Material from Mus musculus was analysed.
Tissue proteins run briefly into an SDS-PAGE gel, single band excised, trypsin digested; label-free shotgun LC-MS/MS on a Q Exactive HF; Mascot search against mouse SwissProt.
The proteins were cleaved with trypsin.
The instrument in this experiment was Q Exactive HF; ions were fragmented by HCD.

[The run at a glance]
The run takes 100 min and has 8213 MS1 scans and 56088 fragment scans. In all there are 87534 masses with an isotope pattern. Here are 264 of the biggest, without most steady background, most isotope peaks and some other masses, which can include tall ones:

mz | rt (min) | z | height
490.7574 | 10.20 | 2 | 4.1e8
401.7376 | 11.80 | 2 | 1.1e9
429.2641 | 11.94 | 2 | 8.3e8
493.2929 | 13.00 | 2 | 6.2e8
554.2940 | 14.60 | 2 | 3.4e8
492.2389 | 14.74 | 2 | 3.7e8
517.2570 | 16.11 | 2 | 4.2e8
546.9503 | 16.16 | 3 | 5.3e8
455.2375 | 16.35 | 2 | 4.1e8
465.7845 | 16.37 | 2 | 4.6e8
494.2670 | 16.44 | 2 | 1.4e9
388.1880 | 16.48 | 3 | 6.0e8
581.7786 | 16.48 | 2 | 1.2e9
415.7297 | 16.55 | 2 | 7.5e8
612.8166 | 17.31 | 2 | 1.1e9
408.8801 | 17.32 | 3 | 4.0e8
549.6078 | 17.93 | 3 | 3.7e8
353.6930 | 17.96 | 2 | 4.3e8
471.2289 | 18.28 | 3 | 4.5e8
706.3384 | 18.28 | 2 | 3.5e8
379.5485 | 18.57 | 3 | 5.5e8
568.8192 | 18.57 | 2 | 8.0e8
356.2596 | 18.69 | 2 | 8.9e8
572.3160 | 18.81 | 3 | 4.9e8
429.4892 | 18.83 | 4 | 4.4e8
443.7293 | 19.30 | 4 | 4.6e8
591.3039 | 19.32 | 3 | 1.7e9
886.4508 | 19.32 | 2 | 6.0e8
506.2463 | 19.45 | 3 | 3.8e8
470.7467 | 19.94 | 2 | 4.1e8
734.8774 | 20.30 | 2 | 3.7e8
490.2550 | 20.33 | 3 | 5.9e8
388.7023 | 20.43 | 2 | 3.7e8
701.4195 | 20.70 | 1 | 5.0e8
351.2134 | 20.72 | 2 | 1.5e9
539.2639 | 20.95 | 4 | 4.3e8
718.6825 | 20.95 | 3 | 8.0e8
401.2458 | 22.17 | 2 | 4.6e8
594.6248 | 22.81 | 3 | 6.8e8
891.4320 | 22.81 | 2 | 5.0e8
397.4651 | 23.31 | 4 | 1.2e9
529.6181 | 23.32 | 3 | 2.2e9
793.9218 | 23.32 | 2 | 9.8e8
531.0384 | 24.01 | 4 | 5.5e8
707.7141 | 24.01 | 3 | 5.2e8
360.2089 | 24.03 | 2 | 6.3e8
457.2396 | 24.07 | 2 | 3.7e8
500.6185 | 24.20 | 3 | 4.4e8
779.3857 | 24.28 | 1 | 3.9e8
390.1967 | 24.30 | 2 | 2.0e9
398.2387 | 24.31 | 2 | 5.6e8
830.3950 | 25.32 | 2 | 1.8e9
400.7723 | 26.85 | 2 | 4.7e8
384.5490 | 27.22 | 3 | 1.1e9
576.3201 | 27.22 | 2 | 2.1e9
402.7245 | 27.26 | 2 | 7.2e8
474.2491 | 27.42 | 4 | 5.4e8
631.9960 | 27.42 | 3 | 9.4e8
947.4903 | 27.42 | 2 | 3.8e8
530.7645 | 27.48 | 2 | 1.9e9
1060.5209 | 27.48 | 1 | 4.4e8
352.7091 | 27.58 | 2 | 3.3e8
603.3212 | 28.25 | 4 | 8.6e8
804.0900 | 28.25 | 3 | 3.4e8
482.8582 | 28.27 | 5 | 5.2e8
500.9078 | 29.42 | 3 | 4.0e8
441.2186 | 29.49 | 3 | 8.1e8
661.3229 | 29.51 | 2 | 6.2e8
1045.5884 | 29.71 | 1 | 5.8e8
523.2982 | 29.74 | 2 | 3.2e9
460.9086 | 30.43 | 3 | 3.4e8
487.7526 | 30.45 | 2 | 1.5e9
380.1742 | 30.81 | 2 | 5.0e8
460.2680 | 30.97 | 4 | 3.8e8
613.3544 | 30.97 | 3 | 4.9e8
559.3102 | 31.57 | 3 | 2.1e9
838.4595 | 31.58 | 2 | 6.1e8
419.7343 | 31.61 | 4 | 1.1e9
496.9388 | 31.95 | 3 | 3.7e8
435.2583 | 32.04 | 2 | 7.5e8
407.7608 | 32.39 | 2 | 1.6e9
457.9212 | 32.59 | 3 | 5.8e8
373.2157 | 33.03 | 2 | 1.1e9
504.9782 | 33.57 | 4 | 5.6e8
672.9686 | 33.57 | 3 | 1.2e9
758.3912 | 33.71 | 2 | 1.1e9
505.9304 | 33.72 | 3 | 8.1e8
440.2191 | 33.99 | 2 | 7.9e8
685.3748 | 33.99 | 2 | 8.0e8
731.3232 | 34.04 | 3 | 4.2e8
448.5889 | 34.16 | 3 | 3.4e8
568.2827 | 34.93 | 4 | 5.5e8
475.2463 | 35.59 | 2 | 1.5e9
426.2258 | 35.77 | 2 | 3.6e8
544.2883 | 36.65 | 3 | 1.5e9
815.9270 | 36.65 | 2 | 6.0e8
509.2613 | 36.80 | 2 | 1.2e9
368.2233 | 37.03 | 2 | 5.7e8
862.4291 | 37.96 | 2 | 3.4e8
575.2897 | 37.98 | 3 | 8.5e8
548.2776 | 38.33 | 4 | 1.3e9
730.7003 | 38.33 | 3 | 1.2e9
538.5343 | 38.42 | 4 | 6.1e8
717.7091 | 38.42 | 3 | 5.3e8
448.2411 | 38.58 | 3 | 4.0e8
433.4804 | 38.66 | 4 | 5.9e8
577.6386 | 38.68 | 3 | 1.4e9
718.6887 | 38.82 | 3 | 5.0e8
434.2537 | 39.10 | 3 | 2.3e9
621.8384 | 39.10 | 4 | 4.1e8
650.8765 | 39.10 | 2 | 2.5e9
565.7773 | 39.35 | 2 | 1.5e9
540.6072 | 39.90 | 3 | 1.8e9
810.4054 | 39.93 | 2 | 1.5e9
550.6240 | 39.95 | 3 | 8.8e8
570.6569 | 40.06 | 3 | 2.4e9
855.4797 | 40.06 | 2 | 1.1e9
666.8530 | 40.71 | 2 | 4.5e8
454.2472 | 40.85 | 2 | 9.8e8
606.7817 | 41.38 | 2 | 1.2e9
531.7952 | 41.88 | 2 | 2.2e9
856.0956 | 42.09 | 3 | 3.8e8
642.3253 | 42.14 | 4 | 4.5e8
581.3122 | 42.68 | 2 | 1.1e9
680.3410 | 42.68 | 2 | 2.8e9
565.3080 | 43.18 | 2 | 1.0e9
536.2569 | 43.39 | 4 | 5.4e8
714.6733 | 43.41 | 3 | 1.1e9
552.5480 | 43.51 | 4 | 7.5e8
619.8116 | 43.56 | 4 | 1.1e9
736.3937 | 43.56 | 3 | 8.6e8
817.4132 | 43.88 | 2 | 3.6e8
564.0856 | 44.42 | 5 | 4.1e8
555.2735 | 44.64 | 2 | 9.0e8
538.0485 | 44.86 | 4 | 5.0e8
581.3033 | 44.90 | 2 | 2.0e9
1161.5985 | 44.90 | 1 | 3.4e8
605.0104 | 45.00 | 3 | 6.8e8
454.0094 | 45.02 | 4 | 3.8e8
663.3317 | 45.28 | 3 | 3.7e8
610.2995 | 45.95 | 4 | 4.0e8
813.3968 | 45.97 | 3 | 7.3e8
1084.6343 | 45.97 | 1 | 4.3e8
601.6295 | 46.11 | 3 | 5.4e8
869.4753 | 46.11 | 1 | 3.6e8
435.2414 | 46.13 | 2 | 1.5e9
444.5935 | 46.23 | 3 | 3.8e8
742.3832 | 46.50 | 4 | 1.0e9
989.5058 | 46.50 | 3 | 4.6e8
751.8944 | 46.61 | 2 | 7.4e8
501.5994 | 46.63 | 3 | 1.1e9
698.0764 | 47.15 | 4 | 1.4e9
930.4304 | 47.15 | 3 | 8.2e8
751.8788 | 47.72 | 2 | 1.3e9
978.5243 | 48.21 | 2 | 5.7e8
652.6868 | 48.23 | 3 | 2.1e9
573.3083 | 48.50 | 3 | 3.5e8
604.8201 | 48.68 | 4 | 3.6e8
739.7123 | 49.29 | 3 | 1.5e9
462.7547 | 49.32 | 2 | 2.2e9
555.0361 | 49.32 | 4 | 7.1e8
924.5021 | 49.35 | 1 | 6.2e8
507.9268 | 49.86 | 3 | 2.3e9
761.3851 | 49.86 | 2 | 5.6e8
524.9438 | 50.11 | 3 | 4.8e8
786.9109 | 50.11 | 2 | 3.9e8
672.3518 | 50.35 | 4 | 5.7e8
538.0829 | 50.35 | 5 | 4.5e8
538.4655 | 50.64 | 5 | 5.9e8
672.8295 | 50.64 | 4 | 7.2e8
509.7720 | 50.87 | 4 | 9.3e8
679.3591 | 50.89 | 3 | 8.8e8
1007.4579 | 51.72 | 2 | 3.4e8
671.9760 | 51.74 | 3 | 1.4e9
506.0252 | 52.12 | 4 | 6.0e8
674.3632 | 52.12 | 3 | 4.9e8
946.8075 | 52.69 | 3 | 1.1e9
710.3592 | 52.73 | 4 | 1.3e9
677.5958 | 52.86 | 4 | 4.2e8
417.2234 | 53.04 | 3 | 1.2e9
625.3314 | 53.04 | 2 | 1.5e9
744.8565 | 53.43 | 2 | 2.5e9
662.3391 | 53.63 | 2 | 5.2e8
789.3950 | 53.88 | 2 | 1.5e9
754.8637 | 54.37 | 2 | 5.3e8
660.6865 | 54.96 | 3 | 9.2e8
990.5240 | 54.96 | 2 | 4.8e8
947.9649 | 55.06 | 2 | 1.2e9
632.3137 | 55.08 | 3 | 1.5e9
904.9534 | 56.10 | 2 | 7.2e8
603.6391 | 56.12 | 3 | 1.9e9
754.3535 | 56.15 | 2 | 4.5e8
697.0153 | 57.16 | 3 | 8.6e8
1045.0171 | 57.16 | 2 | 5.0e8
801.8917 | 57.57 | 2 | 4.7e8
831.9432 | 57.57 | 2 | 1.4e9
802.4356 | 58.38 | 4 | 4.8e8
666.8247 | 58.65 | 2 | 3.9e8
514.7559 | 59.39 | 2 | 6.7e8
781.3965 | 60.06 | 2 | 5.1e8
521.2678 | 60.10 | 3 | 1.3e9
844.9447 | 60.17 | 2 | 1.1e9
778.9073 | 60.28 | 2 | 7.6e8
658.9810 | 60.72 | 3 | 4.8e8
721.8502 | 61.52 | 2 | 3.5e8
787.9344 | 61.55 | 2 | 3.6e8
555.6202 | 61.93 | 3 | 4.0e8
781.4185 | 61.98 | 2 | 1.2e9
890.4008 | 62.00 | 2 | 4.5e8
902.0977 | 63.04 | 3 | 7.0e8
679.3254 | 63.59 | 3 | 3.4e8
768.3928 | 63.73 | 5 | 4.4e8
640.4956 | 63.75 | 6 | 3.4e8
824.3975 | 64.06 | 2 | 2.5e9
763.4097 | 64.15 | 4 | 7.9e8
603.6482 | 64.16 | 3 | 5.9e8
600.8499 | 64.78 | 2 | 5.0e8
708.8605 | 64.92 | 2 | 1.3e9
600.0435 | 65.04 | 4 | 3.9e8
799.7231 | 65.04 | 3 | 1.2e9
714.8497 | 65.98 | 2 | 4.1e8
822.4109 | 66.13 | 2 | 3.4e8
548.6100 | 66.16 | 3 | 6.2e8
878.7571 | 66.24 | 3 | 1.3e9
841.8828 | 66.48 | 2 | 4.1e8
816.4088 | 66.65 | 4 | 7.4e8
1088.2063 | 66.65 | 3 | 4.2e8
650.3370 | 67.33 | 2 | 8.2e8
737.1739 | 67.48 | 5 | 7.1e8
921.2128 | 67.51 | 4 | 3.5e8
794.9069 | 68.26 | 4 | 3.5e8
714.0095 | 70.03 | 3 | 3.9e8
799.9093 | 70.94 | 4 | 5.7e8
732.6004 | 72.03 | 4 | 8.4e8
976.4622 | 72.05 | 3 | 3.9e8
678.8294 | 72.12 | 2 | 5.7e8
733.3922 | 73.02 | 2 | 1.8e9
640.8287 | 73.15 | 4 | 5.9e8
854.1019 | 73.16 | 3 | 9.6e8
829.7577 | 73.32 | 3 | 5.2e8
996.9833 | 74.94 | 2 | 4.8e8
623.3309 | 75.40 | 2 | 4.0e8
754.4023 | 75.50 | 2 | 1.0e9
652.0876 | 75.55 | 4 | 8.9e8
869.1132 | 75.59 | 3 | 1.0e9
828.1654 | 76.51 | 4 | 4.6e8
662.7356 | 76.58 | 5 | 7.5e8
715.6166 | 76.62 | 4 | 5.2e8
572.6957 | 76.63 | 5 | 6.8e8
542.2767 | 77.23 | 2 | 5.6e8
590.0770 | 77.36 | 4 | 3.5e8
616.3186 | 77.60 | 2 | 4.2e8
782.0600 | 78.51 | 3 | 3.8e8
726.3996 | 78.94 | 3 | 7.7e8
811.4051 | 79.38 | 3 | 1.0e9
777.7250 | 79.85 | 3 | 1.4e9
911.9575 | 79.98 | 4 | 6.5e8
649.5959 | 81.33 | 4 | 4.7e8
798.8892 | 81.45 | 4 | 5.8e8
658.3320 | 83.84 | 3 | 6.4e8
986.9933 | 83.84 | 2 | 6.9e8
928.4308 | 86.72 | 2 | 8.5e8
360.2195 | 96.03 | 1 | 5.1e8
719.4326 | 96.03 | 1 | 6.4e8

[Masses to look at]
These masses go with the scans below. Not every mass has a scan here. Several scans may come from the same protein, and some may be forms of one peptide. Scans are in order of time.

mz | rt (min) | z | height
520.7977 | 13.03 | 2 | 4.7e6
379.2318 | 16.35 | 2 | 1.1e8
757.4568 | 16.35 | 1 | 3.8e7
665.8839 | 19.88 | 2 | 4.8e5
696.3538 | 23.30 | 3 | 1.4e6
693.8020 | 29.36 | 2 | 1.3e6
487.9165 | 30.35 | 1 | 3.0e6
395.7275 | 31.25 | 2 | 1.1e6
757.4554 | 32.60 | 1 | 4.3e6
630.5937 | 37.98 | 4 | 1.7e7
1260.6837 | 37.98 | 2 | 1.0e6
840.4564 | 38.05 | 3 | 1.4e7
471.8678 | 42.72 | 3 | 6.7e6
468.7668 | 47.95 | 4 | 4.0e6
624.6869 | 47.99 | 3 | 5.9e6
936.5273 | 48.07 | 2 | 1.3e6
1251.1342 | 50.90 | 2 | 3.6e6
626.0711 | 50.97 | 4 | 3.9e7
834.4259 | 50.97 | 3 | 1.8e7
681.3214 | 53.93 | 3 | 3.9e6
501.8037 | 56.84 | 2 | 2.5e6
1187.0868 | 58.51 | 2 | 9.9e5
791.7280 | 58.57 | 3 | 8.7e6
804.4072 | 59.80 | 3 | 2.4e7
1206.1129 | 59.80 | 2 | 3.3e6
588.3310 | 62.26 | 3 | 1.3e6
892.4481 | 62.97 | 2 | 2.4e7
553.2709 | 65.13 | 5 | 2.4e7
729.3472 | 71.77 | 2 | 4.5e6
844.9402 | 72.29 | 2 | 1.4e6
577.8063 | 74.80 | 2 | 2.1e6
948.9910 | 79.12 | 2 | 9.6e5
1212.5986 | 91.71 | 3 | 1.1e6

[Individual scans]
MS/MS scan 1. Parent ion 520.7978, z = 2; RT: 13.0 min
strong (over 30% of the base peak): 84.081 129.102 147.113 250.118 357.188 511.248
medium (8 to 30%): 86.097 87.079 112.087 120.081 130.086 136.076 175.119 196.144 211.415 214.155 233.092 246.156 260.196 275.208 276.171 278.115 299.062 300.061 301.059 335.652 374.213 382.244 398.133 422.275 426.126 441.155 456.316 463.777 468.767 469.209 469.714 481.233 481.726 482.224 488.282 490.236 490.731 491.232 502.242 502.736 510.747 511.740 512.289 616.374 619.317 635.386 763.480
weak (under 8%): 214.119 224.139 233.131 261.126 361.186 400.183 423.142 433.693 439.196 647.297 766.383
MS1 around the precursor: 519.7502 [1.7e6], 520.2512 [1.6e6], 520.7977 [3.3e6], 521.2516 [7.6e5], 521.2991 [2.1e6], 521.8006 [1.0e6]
Explained peaks: 147.113 y1 | 275.208 y2 | 422.275 y3 | 635.386 y5 | 763.480 y6 | 382.244 y6^2 | 463.777 y7^2 | 278.115 b2 | 619.317 b5 | 766.383 b6 | 129.102 y1-18 | 130.086 y1-17 | 502.242 b4-18 | 250.118 a2 | 512.289 p-17^2 | 361.186 int NVF | 84.081 immonium K-17 | 120.081 immonium F | 136.076 immonium Y
Call: NYKNVFKK, 0.99
Protein: Calsequestrin-1 (Casq1, O09165)

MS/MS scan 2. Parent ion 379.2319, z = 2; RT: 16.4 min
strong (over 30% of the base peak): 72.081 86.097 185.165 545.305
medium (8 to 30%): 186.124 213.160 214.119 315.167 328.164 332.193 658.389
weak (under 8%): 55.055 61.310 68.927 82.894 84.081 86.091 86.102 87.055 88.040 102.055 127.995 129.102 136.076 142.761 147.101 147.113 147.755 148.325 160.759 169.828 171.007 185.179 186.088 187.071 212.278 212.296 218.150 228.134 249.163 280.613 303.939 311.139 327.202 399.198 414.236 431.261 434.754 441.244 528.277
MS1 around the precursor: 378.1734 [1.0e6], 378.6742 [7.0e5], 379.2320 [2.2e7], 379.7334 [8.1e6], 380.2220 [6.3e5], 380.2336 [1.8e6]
Explained peaks: 147.113 y1 | 218.150 y2 | 332.193 y3 | 431.261 y4 | 545.305 y5 | 658.389 y6 | 213.160 b2 | 327.202 b3 | 129.102 y1-18 | 315.167 y3-17 | 414.236 y4-17 | 528.277 y5-17 | 185.165 a2 | 186.088 int NA | 186.124 int NV-28 | 214.119 int NV | 228.134 int IN | 328.164 int NVN | 399.198 int NVNA | 441.244 int INVN | 72.081 immonium V | 84.081 immonium K-17 | 86.097 immonium L/I | 87.055 immonium N
Call: VINVNAK, 0.99
Protein: Calsequestrin-1 (Casq1, O09165)

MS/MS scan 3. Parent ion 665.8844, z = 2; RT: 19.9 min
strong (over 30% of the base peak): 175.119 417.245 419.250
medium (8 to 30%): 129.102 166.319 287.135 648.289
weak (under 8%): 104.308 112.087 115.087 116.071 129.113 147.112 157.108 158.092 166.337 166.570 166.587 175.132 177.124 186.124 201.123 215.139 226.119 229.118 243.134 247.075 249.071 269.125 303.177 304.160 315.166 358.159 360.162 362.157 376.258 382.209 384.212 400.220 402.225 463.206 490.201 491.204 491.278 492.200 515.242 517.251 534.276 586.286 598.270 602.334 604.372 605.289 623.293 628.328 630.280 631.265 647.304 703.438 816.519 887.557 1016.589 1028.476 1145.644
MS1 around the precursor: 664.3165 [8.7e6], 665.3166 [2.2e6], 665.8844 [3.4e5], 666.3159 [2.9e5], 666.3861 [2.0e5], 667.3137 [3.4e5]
Explained peaks: 147.112 y1 | 376.258 y3 | 491.278 y4 | 604.372 y5 | 703.438 y6 | 816.519 y7 | 887.557 y8 | 1016.589 y9 | 1145.644 y10 | 186.124 b2 | 315.166 b3 | 515.242 b5 | 628.328 b6 | 129.102 y1-18
Call: GKEEALVLDTKK, 0.90
Protein: Protein unc-45 homolog B (Unc45b, Q8CGY6)

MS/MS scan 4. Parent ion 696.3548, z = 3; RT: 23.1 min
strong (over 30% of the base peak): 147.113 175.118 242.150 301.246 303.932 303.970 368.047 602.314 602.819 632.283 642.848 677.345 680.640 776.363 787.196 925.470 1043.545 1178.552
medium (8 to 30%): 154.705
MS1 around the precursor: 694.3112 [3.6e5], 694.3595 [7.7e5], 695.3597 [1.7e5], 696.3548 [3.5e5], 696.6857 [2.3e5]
Explained peaks: -
Call: no confident match

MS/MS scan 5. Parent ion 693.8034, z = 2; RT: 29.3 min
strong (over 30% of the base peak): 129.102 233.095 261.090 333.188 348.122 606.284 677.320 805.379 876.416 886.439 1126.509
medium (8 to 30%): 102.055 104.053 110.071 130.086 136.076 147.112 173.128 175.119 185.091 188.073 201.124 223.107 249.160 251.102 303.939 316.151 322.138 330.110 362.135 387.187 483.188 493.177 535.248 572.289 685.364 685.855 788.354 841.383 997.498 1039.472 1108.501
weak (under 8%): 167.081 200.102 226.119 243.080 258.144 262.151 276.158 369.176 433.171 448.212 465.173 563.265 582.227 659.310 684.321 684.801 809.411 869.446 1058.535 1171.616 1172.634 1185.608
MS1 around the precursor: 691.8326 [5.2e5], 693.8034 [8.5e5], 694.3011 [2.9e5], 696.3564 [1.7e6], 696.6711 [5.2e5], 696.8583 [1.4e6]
Explained peaks: 175.119 y1 | 262.151 y2 | 333.188 y3 | 448.212 y4 | 535.248 y5 | 606.284 y6 | 677.320 y7 | 805.379 y8 | 876.416 y9 | 1039.472 y10 | 1126.509 y11 | 261.090 b2 | 348.122 b3 | 582.227 b5 | 659.310 y7-18 | 788.354 y8-17 | 1108.501 y11-18 | 243.080 b2-18 | 330.110 b3-18 | 493.177 b4-18 | 233.095 a2 | 684.801 p-18^2 | 200.102 int AQ | 223.107 int SY-28 | 251.102 int SY | 322.138 int SYA | 102.055 immonium E | 104.053 immonium M | 136.076 immonium Y
Call: MESYAQAASDASR, 0.99
Protein: Protein unc-45 homolog B (Unc45b, Q8CGY6)

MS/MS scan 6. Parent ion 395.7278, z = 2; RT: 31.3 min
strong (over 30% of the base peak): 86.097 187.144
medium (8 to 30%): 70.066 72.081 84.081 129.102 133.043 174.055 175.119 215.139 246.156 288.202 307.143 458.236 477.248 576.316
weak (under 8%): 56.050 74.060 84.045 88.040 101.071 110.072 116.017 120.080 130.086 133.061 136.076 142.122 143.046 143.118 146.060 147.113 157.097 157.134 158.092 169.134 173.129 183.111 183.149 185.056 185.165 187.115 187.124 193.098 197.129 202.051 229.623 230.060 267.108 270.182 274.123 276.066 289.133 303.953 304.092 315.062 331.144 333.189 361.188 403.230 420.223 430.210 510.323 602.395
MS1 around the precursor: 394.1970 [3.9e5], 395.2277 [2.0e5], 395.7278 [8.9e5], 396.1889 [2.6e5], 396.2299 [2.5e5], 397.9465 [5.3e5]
Explained peaks: 147.113 y1 | 307.143 y2 | 420.223 y3 | 477.248 y4 | 576.316 y5 | 215.139 b2 | 129.102 y1-18 | 130.086 y1-17 | 289.133 y2-18 | 197.129 b2-18 | 74.060 a1 | 187.144 a2 | 157.097 int VG | 270.182 int LVG | 274.123 int LC[+57.0215] | 331.144 int GLC[+57.0215] | 430.210 int VGLC[+57.0215] | 72.081 immonium V | 84.081 immonium K-17 | 86.097 immonium L/I | 133.043 immonium C(cam)
Call: TLVGLC[+57.0215]K, 0.99
Protein: Protein unc-45 homolog B (Unc45b, Q8CGY6)

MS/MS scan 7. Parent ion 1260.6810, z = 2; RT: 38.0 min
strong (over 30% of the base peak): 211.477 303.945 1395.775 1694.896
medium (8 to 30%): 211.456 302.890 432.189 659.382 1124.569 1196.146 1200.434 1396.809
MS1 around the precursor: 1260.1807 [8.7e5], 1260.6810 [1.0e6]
Explained peaks: 659.382 y6 | 1395.775 y14 | 1694.896 y17 | 1124.569 b12
Call: AVNQAGVGKPSDLAGPVVAETRPGTK isolated at M+1, 0.60 / none of these, 0.40
Protein: Myomesin-1 (Myom1, Q62234), if the peptide is right

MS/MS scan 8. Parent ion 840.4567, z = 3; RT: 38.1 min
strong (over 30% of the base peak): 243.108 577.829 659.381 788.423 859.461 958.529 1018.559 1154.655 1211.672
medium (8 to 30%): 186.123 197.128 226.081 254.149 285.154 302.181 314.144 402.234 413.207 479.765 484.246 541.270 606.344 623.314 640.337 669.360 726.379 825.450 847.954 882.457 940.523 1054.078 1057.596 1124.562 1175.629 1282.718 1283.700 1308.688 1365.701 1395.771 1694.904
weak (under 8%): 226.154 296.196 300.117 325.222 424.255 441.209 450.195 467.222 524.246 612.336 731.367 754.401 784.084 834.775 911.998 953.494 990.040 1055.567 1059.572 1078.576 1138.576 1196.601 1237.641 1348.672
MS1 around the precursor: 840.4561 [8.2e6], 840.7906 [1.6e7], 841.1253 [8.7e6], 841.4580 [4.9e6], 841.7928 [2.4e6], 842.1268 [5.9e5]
Explained peaks: 402.234 y4 | 659.381 y6 | 788.423 y7 | 859.461 y8 | 958.529 y9 | 479.765 y9^2 | 1057.596 y10 | 1154.655 y11 | 577.829 y11^2 | 1211.672 y12 | 606.344 y12^2 | 1282.718 y13 | 1395.771 y14 | 1694.904 y17 | 847.954 y17^2 | 911.998 y18^2 | 940.523 y19^2 | 990.040 y20^2 | 1018.559 y21^2 | 1054.078 y22^2 | 285.154 b3 | 413.207 b4 | 484.246 b5 | 541.270 b6 | 640.337 b7 | 825.450 b9 | 1124.562 b12 | 1237.641 b13 | 1308.688 b14 | 1365.701 b15 | 1059.572 b22^2 | 467.222 b5-17 | 524.246 b6-17 | 623.314 b7-17 | 1348.672 b15-17 | 834.775 p-17^3 | 186.123 int GK | 197.128 int PV | 226.154 int KP | 243.108 int NQ | 254.149 int GPV | 296.196 int PVV | 300.117 int PSD | 314.144 int NQA
Call: AVNQAGVGKPSDLAGPVVAETRPGTK, 0.99
Protein: Myomesin-1 (Myom1, Q62234)

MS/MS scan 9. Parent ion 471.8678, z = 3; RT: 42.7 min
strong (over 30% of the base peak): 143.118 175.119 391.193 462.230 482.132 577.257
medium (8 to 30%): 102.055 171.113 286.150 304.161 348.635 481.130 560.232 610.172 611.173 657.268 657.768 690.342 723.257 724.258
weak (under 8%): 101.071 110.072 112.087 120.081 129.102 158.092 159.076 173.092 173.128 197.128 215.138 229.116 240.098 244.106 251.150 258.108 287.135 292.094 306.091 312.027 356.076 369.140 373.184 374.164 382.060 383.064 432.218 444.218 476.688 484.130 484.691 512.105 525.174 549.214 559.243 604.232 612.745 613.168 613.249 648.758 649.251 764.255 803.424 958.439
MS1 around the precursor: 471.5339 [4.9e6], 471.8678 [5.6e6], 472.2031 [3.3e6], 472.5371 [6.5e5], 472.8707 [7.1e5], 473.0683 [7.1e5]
Explained peaks: -
Call: not identified

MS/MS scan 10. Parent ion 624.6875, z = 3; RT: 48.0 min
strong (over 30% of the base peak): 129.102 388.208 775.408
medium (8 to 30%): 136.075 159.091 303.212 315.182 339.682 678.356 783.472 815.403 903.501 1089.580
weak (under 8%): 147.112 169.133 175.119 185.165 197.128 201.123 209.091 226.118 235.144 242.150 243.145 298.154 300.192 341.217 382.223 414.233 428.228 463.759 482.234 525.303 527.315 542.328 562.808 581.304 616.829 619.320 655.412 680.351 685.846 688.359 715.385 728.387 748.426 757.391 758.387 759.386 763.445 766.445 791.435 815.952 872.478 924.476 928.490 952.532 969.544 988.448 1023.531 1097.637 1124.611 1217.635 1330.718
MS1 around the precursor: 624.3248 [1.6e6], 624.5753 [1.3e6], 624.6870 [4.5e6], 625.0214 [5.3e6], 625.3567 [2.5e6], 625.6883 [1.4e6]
Explained peaks: 175.119 y1 | 482.234 y4 | 581.304 y5 | 678.356 y6 | 339.682 y6^2 | 775.408 y7 | 388.208 y7^2 | 903.501 y8 | 1089.580 y9 | 1217.635 y10 | 1330.718 y11 | 872.478 y15^2 | 243.145 b2 | 542.328 b5 | 655.412 b6 | 783.472 b7 | 969.544 b8 | 1097.637 b9 | 757.391 y7-18 | 758.387 y7-17 | 226.118 b2-17 | 525.303 b5-17 | 766.445 b7-17 | 952.532 b8-17 | 169.133 int PV-28 | 197.128 int PV | 201.123 int SL | 242.150 int LQ | 300.192 int SLV | 315.182 int WK | 341.217 int VLQ | 414.233 int NSLV | 428.228 int LQW | 136.075 immonium Y | 159.091 immonium W
Call: KNSLVLQWKPPVYSGR, 0.99
Protein: Myomesin-1 (Myom1, Q62234)

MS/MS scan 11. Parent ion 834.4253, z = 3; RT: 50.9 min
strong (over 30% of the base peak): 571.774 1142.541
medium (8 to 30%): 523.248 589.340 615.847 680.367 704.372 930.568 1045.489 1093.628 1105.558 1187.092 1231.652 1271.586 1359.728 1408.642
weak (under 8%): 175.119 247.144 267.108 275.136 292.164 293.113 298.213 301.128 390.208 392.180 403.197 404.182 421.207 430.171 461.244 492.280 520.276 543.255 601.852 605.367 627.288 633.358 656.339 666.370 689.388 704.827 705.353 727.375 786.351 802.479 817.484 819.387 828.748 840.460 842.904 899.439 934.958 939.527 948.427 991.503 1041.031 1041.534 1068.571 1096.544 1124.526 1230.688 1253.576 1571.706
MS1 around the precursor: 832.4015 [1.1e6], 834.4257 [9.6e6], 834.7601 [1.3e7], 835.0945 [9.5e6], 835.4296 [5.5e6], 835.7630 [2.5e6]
Explained peaks: 175.119 y1 | 390.208 y3 | 461.244 y4 | 589.340 y5 | 704.372 y6 | 819.387 y7 | 948.427 y8 | 1045.489 y9 | 523.248 y9^2 | 1142.541 y10 | 571.774 y10^2 | 1271.586 y11 | 1408.642 y12 | 704.827 y12^2 | 1571.706 y13 | 786.351 y13^2 | 842.904 y14^2 | 934.958 y16^2 | 991.503 y17^2 | 1041.031 y18^2 | 1105.558 y19^2 | 1187.092 y20^2 | 292.164 b2 | 421.207 b3 | 520.276 b4 | 633.358 b5 | 817.484 b7 | 930.568 b8 | 1093.628 b9 | 1230.688 b10 | 615.847 b10^2 | 1359.728 b11 | 680.367 b11^2 | 1124.526 y10-18 | 1253.576 y11-18 | 627.288 y11-18^2 | 1096.544 y19-18^2 | 275.136 b2-17 | 403.197 b3-18 | 404.182 b3-17 | 492.280 a4 | 605.367 a5 | 828.748 p-17^3 | 267.108 int HE | 293.113 int YE | 298.213 int LAL | 301.128 int YH | 392.180 int YEV | 430.171 int YHE | 543.255 int LYHE | 1041.534 y18^2 13C
Call: KYEVLALLYHEPPEDDKASQR, 0.99
Protein: Calsequestrin-1 (Casq1, O09165)

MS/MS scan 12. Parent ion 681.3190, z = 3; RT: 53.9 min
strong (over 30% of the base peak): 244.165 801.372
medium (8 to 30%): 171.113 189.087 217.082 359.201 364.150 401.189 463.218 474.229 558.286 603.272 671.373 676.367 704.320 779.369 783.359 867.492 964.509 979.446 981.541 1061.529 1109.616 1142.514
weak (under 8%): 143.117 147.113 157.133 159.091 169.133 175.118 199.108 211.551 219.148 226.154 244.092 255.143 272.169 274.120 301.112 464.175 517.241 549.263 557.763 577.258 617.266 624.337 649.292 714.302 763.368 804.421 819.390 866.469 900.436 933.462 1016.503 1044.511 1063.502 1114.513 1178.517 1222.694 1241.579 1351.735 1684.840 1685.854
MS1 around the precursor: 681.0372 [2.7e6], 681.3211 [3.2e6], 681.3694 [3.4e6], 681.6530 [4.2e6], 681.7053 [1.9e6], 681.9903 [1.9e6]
Explained peaks: 175.118 y1 | 272.169 y2 | 359.201 y3 | 474.229 y4 | 603.272 y5 | 704.320 y6 | 801.372 y7 | 401.189 y7^2 | 900.436 y8 | 1063.502 y9 | 1178.517 y10 | 217.082 b2 | 364.150 b3 | 463.218 b4 | 649.292 b5 | 979.446 b8 | 1142.514 b9 | 1241.579 b10 | 255.143 y2-17 | 783.359 y7-18 | 189.087 a2 | 1114.513 a9 | 199.108 int PT | 274.120 int WS | 517.241 int WSKD | 159.091 immonium W
Call: SEFVWSKDYVPTEDSPR, 0.99
Protein: Myomesin-1 (Myom1, Q62234)
Further peaks fit a co-eluting peptide: IGGGEYIELKNPVIAQDPK [z=3] - 147.113 y1 | 171.113 b2 | 244.165 y2 | 558.286 y5 | 577.258 b6 | 671.373 y6 | 819.390 b8 | 867.492 y8

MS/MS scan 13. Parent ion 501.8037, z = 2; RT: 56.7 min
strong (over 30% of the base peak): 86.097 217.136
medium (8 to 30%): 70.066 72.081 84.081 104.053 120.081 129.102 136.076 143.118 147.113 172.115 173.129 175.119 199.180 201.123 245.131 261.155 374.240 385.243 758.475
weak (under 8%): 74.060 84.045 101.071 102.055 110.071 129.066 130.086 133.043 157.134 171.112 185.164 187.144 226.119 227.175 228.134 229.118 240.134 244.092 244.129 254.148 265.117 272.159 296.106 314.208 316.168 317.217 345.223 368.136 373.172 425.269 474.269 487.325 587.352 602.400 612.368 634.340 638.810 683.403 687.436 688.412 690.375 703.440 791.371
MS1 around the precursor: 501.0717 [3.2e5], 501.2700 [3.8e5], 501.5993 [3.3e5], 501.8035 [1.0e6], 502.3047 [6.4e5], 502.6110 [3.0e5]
Explained peaks: 147.113 y1 | 261.155 y2 | 374.240 y3 | 487.325 y4 | 687.436 y6 | 758.475 y7 | 245.131 b2 | 316.168 b3 | 129.102 y1-18 | 130.086 y1-17 | 244.129 y2-17 | 217.136 a2 | 173.129 int SI-28 | 199.180 int IL-28 | 201.123 int SI | 227.175 int IL | 228.134 int IN | 254.148 int LAS-18 | 272.159 int LAS | 314.208 int SIL | 385.243 int LASI | 84.081 immonium K-17 | 86.097 immonium L/I | 104.053 immonium M
Call: MLASILINK, 0.99
Protein: Protein unc-45 homolog B (Unc45b, Q8CGY6)

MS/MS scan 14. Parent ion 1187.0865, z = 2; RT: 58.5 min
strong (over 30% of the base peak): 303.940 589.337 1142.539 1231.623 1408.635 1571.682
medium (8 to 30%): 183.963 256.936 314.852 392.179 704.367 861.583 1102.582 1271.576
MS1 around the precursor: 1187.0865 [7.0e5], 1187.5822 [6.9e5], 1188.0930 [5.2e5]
Against scan 11, this peptide measures about 128.10 Da lighter. The peaks in common include that scan's y5, y6, y10, y11, y12 and y13. Moved by the same mass: scan 11's b4 to 392.179 (b3 here), b10 to 1102.582 (b9 here), b11 to 1231.623 (b10 here).
Explained peaks: 589.337 y5 | 704.367 y6 | 1142.539 y10 | 1271.576 y11 | 1408.635 y12 | 1571.682 y13 | 392.179 b3 | 1102.582 b9 | 1231.623 b10
Call: YEVLALLYHEPPEDDKASQR, 0.90
Protein: Calsequestrin-1 (Casq1, O09165)

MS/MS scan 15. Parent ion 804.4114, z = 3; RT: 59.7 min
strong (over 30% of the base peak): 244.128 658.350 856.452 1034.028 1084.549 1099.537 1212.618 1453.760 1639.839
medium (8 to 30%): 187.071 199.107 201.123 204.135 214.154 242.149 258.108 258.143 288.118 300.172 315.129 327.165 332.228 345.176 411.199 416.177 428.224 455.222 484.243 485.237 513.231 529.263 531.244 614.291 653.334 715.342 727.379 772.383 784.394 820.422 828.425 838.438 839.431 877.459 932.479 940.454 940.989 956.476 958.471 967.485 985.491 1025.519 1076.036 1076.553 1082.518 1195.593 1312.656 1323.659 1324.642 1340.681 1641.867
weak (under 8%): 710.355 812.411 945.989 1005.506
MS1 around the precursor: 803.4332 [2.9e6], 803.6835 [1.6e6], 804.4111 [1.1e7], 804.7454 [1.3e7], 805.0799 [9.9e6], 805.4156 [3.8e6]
Explained peaks: 204.135 y2 | 332.228 y3 | 658.350 y6 | 856.452 y8 | 985.491 y9 | 1099.537 y10 | 1212.618 y11 | 1340.681 y12 | 1453.760 y13 | 727.379 y13^2 | 1639.839 y14 | 820.422 y14^2 | 940.989 y16^2 | 1005.506 y17^2 | 1034.028 y18^2 | 1084.549 y19^2 | 244.128 b3 | 345.176 b4 | 531.244 b6 | 772.383 b8 | 958.471 b9 | 838.438 y8-18 | 839.431 y8-17 | 967.485 y9-18 | 484.243 y9-18^2 | 1082.518 y10-17 | 1195.593 y11-17 | 1323.659 y12-17 | 932.479 y16-17^2 | 1025.519 y18-17^2 | 1076.036 y19-17^2 | 327.165 b4-18 | 513.231 b6-18 | 940.454 b9-18 | 187.071 int GE | 199.107 int PT | 201.123 int VT | 214.154 int QI-28 | 242.149 int QI | 258.108 int EQ | 258.143 int GVT | 288.118 int TGE | 300.172 int IW | 315.129 int GEQ | 416.177 int TGEQ | 455.222 int PNDK | 485.237 int QINE
Call: SGVTGEQIWLQINEPTPNDKGK, 0.99
Protein: Myomesin-1 (Myom1, Q62234)

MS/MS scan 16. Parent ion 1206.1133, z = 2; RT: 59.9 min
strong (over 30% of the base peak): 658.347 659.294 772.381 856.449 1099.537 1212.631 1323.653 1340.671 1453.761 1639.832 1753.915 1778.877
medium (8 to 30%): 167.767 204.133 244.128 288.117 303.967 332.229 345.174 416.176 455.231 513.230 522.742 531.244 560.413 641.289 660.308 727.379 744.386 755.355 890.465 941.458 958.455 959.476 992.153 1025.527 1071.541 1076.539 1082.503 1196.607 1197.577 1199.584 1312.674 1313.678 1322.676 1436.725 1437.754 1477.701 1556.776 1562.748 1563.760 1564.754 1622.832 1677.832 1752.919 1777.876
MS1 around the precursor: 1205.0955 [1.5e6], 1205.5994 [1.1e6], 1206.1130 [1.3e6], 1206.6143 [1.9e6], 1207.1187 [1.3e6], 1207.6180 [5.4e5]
The same neutral mass as scan 15, at another charge and at about the same time. The peaks in common include scan 15's y6, y8, y10, y11, y12, y13, y13^2 and y14.
Explained peaks: 204.133 y2 | 332.229 y3 | 658.347 y6 | 856.449 y8 | 1099.537 y10 | 1212.631 y11 | 1340.671 y12 | 1453.761 y13 | 727.379 y13^2 | 1639.832 y14 | 1752.919 y15 | 244.128 b3 | 345.174 b4 | 531.244 b6 | 659.294 b7 | 772.381 b8 | 958.455 b9 | 1071.541 b10 | 1199.584 b11 | 1312.674 b12 | 1082.503 y10-17 | 1322.676 y12-18 | 1323.653 y12-17 | 1436.725 y13-17 | 1622.832 y14-17 | 1025.527 y18-17^2 | 513.230 b6-18 | 641.289 b7-18 | 755.355 b8-17 | 744.386 a8 | 1197.577 p-17^2 | 288.117 int TGE | 416.176 int TGEQ | 1313.678 b12 13C | 1753.915 y15 13C
Call: SGVTGEQIWLQINEPTPNDKGK, 0.99
Protein: Myomesin-1 (Myom1, Q62234)

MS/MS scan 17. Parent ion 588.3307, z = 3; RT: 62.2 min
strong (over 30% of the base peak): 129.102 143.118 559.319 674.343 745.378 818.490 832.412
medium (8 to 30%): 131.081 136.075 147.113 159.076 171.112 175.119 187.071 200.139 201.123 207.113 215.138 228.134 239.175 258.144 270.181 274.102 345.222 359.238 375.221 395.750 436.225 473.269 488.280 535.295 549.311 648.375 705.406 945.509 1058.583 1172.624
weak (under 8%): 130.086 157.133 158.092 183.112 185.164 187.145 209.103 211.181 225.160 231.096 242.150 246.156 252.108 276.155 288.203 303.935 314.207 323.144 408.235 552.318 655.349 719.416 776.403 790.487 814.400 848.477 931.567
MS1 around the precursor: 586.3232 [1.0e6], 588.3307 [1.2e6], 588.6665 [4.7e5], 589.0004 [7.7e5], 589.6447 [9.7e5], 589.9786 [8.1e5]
Explained peaks: 175.119 y1 | 246.156 y2 | 359.238 y3 | 488.280 y4 | 559.319 y5 | 674.343 y6 | 745.378 y7 | 832.412 y8 | 945.509 y9 | 1058.583 y10 | 1172.624 y11 | 655.349 y12^2 | 171.112 b2 | 270.181 b3 | 705.406 b7 | 818.490 b8 | 931.567 b9 | 158.092 y1-17 | 814.400 y8-18 | 143.118 a2 | 790.487 a8 | 131.081 int SA-28 | 159.076 int SA | 183.112 int LS-18 | 187.071 int AD | 200.139 int NL-28 | 201.123 int LS | 209.103 int AH | 228.134 int NL | 252.108 int HN | 274.102 int SAD | 314.207 int LLS | 323.144 int AHN
Call: GLVIAHNLLSADAELAR, 0.99
Protein: Protein unc-45 homolog B (Unc45b, Q8CGY6)

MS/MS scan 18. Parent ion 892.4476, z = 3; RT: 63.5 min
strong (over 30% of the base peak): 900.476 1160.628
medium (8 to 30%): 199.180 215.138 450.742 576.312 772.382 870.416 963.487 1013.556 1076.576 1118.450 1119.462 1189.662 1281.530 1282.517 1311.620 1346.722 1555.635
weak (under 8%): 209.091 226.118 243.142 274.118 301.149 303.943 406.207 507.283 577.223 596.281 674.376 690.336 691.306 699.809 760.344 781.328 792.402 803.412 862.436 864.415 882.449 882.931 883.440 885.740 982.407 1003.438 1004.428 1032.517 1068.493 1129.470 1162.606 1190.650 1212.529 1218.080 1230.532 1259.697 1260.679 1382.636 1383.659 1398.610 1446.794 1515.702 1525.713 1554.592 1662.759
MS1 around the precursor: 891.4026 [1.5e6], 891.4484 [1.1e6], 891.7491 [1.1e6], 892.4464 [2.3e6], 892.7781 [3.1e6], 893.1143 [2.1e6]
Explained peaks: 674.376 y5 | 803.412 y6 | 900.476 y7 | 450.742 y7^2 | 1013.556 y8 | 507.283 y8^2 | 1160.628 y9 | 1259.697 y10 | 1346.722 y11 | 243.142 b2 | 406.207 b3 | 982.407 b9 | 1129.470 b10 | 1230.532 b11 | 1515.702 b14 | 1662.759 b15 | 883.440 y7-17 | 226.118 b2-17 | 1212.529 b11-18 | 1398.610 b13-18 | 699.809 b13-18^2
Call: NKYGSETSDFTVSVFIPEEELRK, 0.99
Protein: Myomesin-1 (Myom1, Q62234)
Further peaks fit a co-eluting peptide: TDSGAYILTATNPGGFAK [z=2] - 576.312 y6 | 862.436 y9 | 963.487 y10 | 1076.576 y11

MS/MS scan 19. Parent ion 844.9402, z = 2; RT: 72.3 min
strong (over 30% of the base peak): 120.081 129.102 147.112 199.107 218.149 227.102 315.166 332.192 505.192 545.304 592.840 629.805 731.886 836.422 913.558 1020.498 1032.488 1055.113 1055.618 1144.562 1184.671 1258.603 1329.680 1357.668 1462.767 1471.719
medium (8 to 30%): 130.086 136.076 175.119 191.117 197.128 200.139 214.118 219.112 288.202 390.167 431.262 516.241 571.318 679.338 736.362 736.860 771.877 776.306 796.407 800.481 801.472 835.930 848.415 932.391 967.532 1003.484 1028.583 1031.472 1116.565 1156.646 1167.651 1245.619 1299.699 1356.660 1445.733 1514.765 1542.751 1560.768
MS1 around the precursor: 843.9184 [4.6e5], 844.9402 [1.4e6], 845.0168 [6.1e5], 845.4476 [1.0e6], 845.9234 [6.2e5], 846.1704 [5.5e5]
Relative to scan 2, this peptide measures about 931.42 Da heavier. Recurring here: scan 2's y1, y2, y3, y4 and y5. Shifted by that mass: scan 2's b2 to 1144.562 (b10 here), b3 to 1258.603 (b11 here).
Explained peaks: 147.112 y1 | 218.149 y2 | 332.192 y3 | 431.262 y4 | 545.304 y5 | 913.558 y8 | 1028.583 y9 | 1184.671 y11 | 592.840 y11^2 | 1299.699 y12 | 1462.767 y13 | 731.886 y13^2 | 796.407 y14^2 | 227.102 b2 | 390.167 b3 | 505.192 b4 | 776.306 b7 | 1031.472 b9 | 516.241 b9^2 | 1144.562 b10 | 1258.603 b11 | 629.805 b11^2 | 1357.668 b12 | 679.338 b12^2 | 1471.719 b13 | 736.362 b13^2 | 1542.751 b14 | 771.877 b14^2 | 129.102 y1-18 | 130.086 y1-17 | 200.139 y2-18 | 315.166 y3-17 | 1167.651 y11-17 | 1445.733 y13-17 | 199.107 a2 | 1003.484 a9 | 1116.565 a10 | 1329.680 a12 | 1514.765 a14 | 835.930 p-18^2 | 836.422 p-17^2 | 214.118 int NV | 136.076 immonium Y | 736.860 b13^2 13C
Call: PEYDGVDRVINVNAK, 0.90
Protein: Calsequestrin-1 (Casq1, O09165)

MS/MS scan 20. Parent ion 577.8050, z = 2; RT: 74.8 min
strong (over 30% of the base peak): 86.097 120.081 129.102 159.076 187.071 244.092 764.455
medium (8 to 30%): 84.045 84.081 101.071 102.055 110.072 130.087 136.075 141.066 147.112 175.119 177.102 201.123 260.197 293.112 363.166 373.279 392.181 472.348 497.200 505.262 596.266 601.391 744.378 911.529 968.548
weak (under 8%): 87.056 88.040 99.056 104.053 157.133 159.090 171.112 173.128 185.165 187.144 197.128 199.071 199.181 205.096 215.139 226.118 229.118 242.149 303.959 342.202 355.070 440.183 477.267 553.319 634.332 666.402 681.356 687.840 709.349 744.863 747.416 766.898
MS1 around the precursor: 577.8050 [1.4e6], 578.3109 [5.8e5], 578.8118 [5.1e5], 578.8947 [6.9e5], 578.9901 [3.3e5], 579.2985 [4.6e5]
Explained peaks: 147.112 y1 | 260.197 y2 | 373.279 y3 | 472.348 y4 | 601.391 y5 | 764.455 y6 | 911.529 y7 | 968.548 y8 | 187.071 b2 | 244.092 b3 | 129.102 y1-18 | 130.087 y1-17 | 88.040 a1 | 159.076 a2 | 177.102 int GF-28 | 201.123 int EV-28 | 205.096 int GF | 229.118 int EV | 293.112 int YE | 342.202 int EVI | 392.181 int YEV | 440.183 int FYE | 497.200 int GFYE | 505.262 int YEVI | 84.045 immonium E-18 | 84.081 immonium K-17 | 86.097 immonium L/I | 102.055 immonium E | 120.081 immonium F | 136.075 immonium Y
Call: DAGFYEVILK, 0.99
Protein: Myomesin-1 (Myom1, Q62234)

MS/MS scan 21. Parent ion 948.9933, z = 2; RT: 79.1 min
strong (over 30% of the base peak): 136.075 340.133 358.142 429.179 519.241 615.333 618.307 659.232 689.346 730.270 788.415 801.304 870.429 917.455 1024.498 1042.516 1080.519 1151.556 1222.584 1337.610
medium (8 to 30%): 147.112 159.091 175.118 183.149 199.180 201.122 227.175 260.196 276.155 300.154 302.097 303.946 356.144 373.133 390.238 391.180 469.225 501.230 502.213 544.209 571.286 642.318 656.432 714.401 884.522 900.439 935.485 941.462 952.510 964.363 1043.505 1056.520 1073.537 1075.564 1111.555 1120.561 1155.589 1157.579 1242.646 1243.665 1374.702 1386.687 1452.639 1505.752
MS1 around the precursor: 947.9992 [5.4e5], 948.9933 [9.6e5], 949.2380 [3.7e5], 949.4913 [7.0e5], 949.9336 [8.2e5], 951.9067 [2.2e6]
Explained peaks: -
Call: unidentified

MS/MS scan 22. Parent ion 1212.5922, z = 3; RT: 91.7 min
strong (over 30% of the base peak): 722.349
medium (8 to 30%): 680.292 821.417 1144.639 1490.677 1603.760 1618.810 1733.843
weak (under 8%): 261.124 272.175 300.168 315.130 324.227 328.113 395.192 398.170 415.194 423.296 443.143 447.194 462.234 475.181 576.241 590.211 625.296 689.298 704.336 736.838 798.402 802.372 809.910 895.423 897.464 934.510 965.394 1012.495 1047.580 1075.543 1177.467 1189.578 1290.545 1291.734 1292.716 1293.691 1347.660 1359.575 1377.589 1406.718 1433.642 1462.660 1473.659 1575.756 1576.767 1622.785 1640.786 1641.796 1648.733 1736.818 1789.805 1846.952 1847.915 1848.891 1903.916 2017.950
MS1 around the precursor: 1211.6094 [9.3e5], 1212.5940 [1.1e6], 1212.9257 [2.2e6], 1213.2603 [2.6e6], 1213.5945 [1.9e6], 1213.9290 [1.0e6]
Explained peaks: -
Call: no confident match

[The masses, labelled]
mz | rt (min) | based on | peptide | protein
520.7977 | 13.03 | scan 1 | NYKNVFKK | Casq1
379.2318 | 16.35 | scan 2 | VINVNAK | Casq1
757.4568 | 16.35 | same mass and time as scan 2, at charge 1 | VINVNAK | Casq1
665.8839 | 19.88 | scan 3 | GKEEALVLDTKK | Unc45b
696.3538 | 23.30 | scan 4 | not assigned | -
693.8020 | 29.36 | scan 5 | MESYAQAASDASR | Unc45b
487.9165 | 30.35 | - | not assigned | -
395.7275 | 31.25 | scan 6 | TLVGLC[+57.0215]K | Unc45b
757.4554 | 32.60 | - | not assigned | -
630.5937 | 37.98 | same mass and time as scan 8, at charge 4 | AVNQAGVGKPSDLAGPVVAETRPGTK | Myom1
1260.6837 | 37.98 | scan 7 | AVNQAGVGKPSDLAGPVVAETRPGTK isolated at M+1 (uncertain) | Myom1, if the peptide is right
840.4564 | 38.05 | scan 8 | AVNQAGVGKPSDLAGPVVAETRPGTK | Myom1
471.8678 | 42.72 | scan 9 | not assigned | -
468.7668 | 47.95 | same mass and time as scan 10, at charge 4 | KNSLVLQWKPPVYSGR | Myom1
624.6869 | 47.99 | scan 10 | KNSLVLQWKPPVYSGR | Myom1
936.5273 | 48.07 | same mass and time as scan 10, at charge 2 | KNSLVLQWKPPVYSGR | Myom1
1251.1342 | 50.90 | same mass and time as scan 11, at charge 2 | KYEVLALLYHEPPEDDKASQR | Casq1
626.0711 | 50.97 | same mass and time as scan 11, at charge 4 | KYEVLALLYHEPPEDDKASQR | Casq1
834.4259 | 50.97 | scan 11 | KYEVLALLYHEPPEDDKASQR | Casq1
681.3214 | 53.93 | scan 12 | SEFVWSKDYVPTEDSPR | Myom1
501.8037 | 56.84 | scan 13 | MLASILINK | Unc45b
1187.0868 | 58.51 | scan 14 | YEVLALLYHEPPEDDKASQR | Casq1
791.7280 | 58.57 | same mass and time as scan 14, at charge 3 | YEVLALLYHEPPEDDKASQR | Casq1
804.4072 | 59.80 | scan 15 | SGVTGEQIWLQINEPTPNDKGK | Myom1
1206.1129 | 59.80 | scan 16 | SGVTGEQIWLQINEPTPNDKGK | Myom1
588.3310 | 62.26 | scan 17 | GLVIAHNLLSADAELAR | Unc45b
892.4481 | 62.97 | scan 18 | NKYGSETSDFTVSVFIPEEELRK | Myom1
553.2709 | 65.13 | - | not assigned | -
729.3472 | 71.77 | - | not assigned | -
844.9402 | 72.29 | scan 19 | PEYDGVDRVINVNAK | Casq1
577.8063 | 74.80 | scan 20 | DAGFYEVILK | Myom1
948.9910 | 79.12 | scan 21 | not assigned | -
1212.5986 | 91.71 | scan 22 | not assigned | -

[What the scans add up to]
- Scans 1, 2, 11, 14 and 19: 5 peptides of Calsequestrin-1 (Casq1, O09165). These scans cover residues 41-83 of its 405 residues.
- Scans 3, 5, 6, 13 and 17: 5 peptides of Protein unc-45 homolog B (Unc45b, Q8CGY6). These scans cover residues 56-68, 262-273, 353-361, 482-488 and 868-884 of its 931 residues.
- Scans 8, 10, 12, 15, 16, 18 and 20: 6 peptides of Myomesin-1 (Myom1, Q62234). These scans cover residues 1034-1049, 1099-1124, 1149-1165, 1404-1413, 1489-1510 and 1632-1654 of its 1667 residues. Scan 7 may belong here too.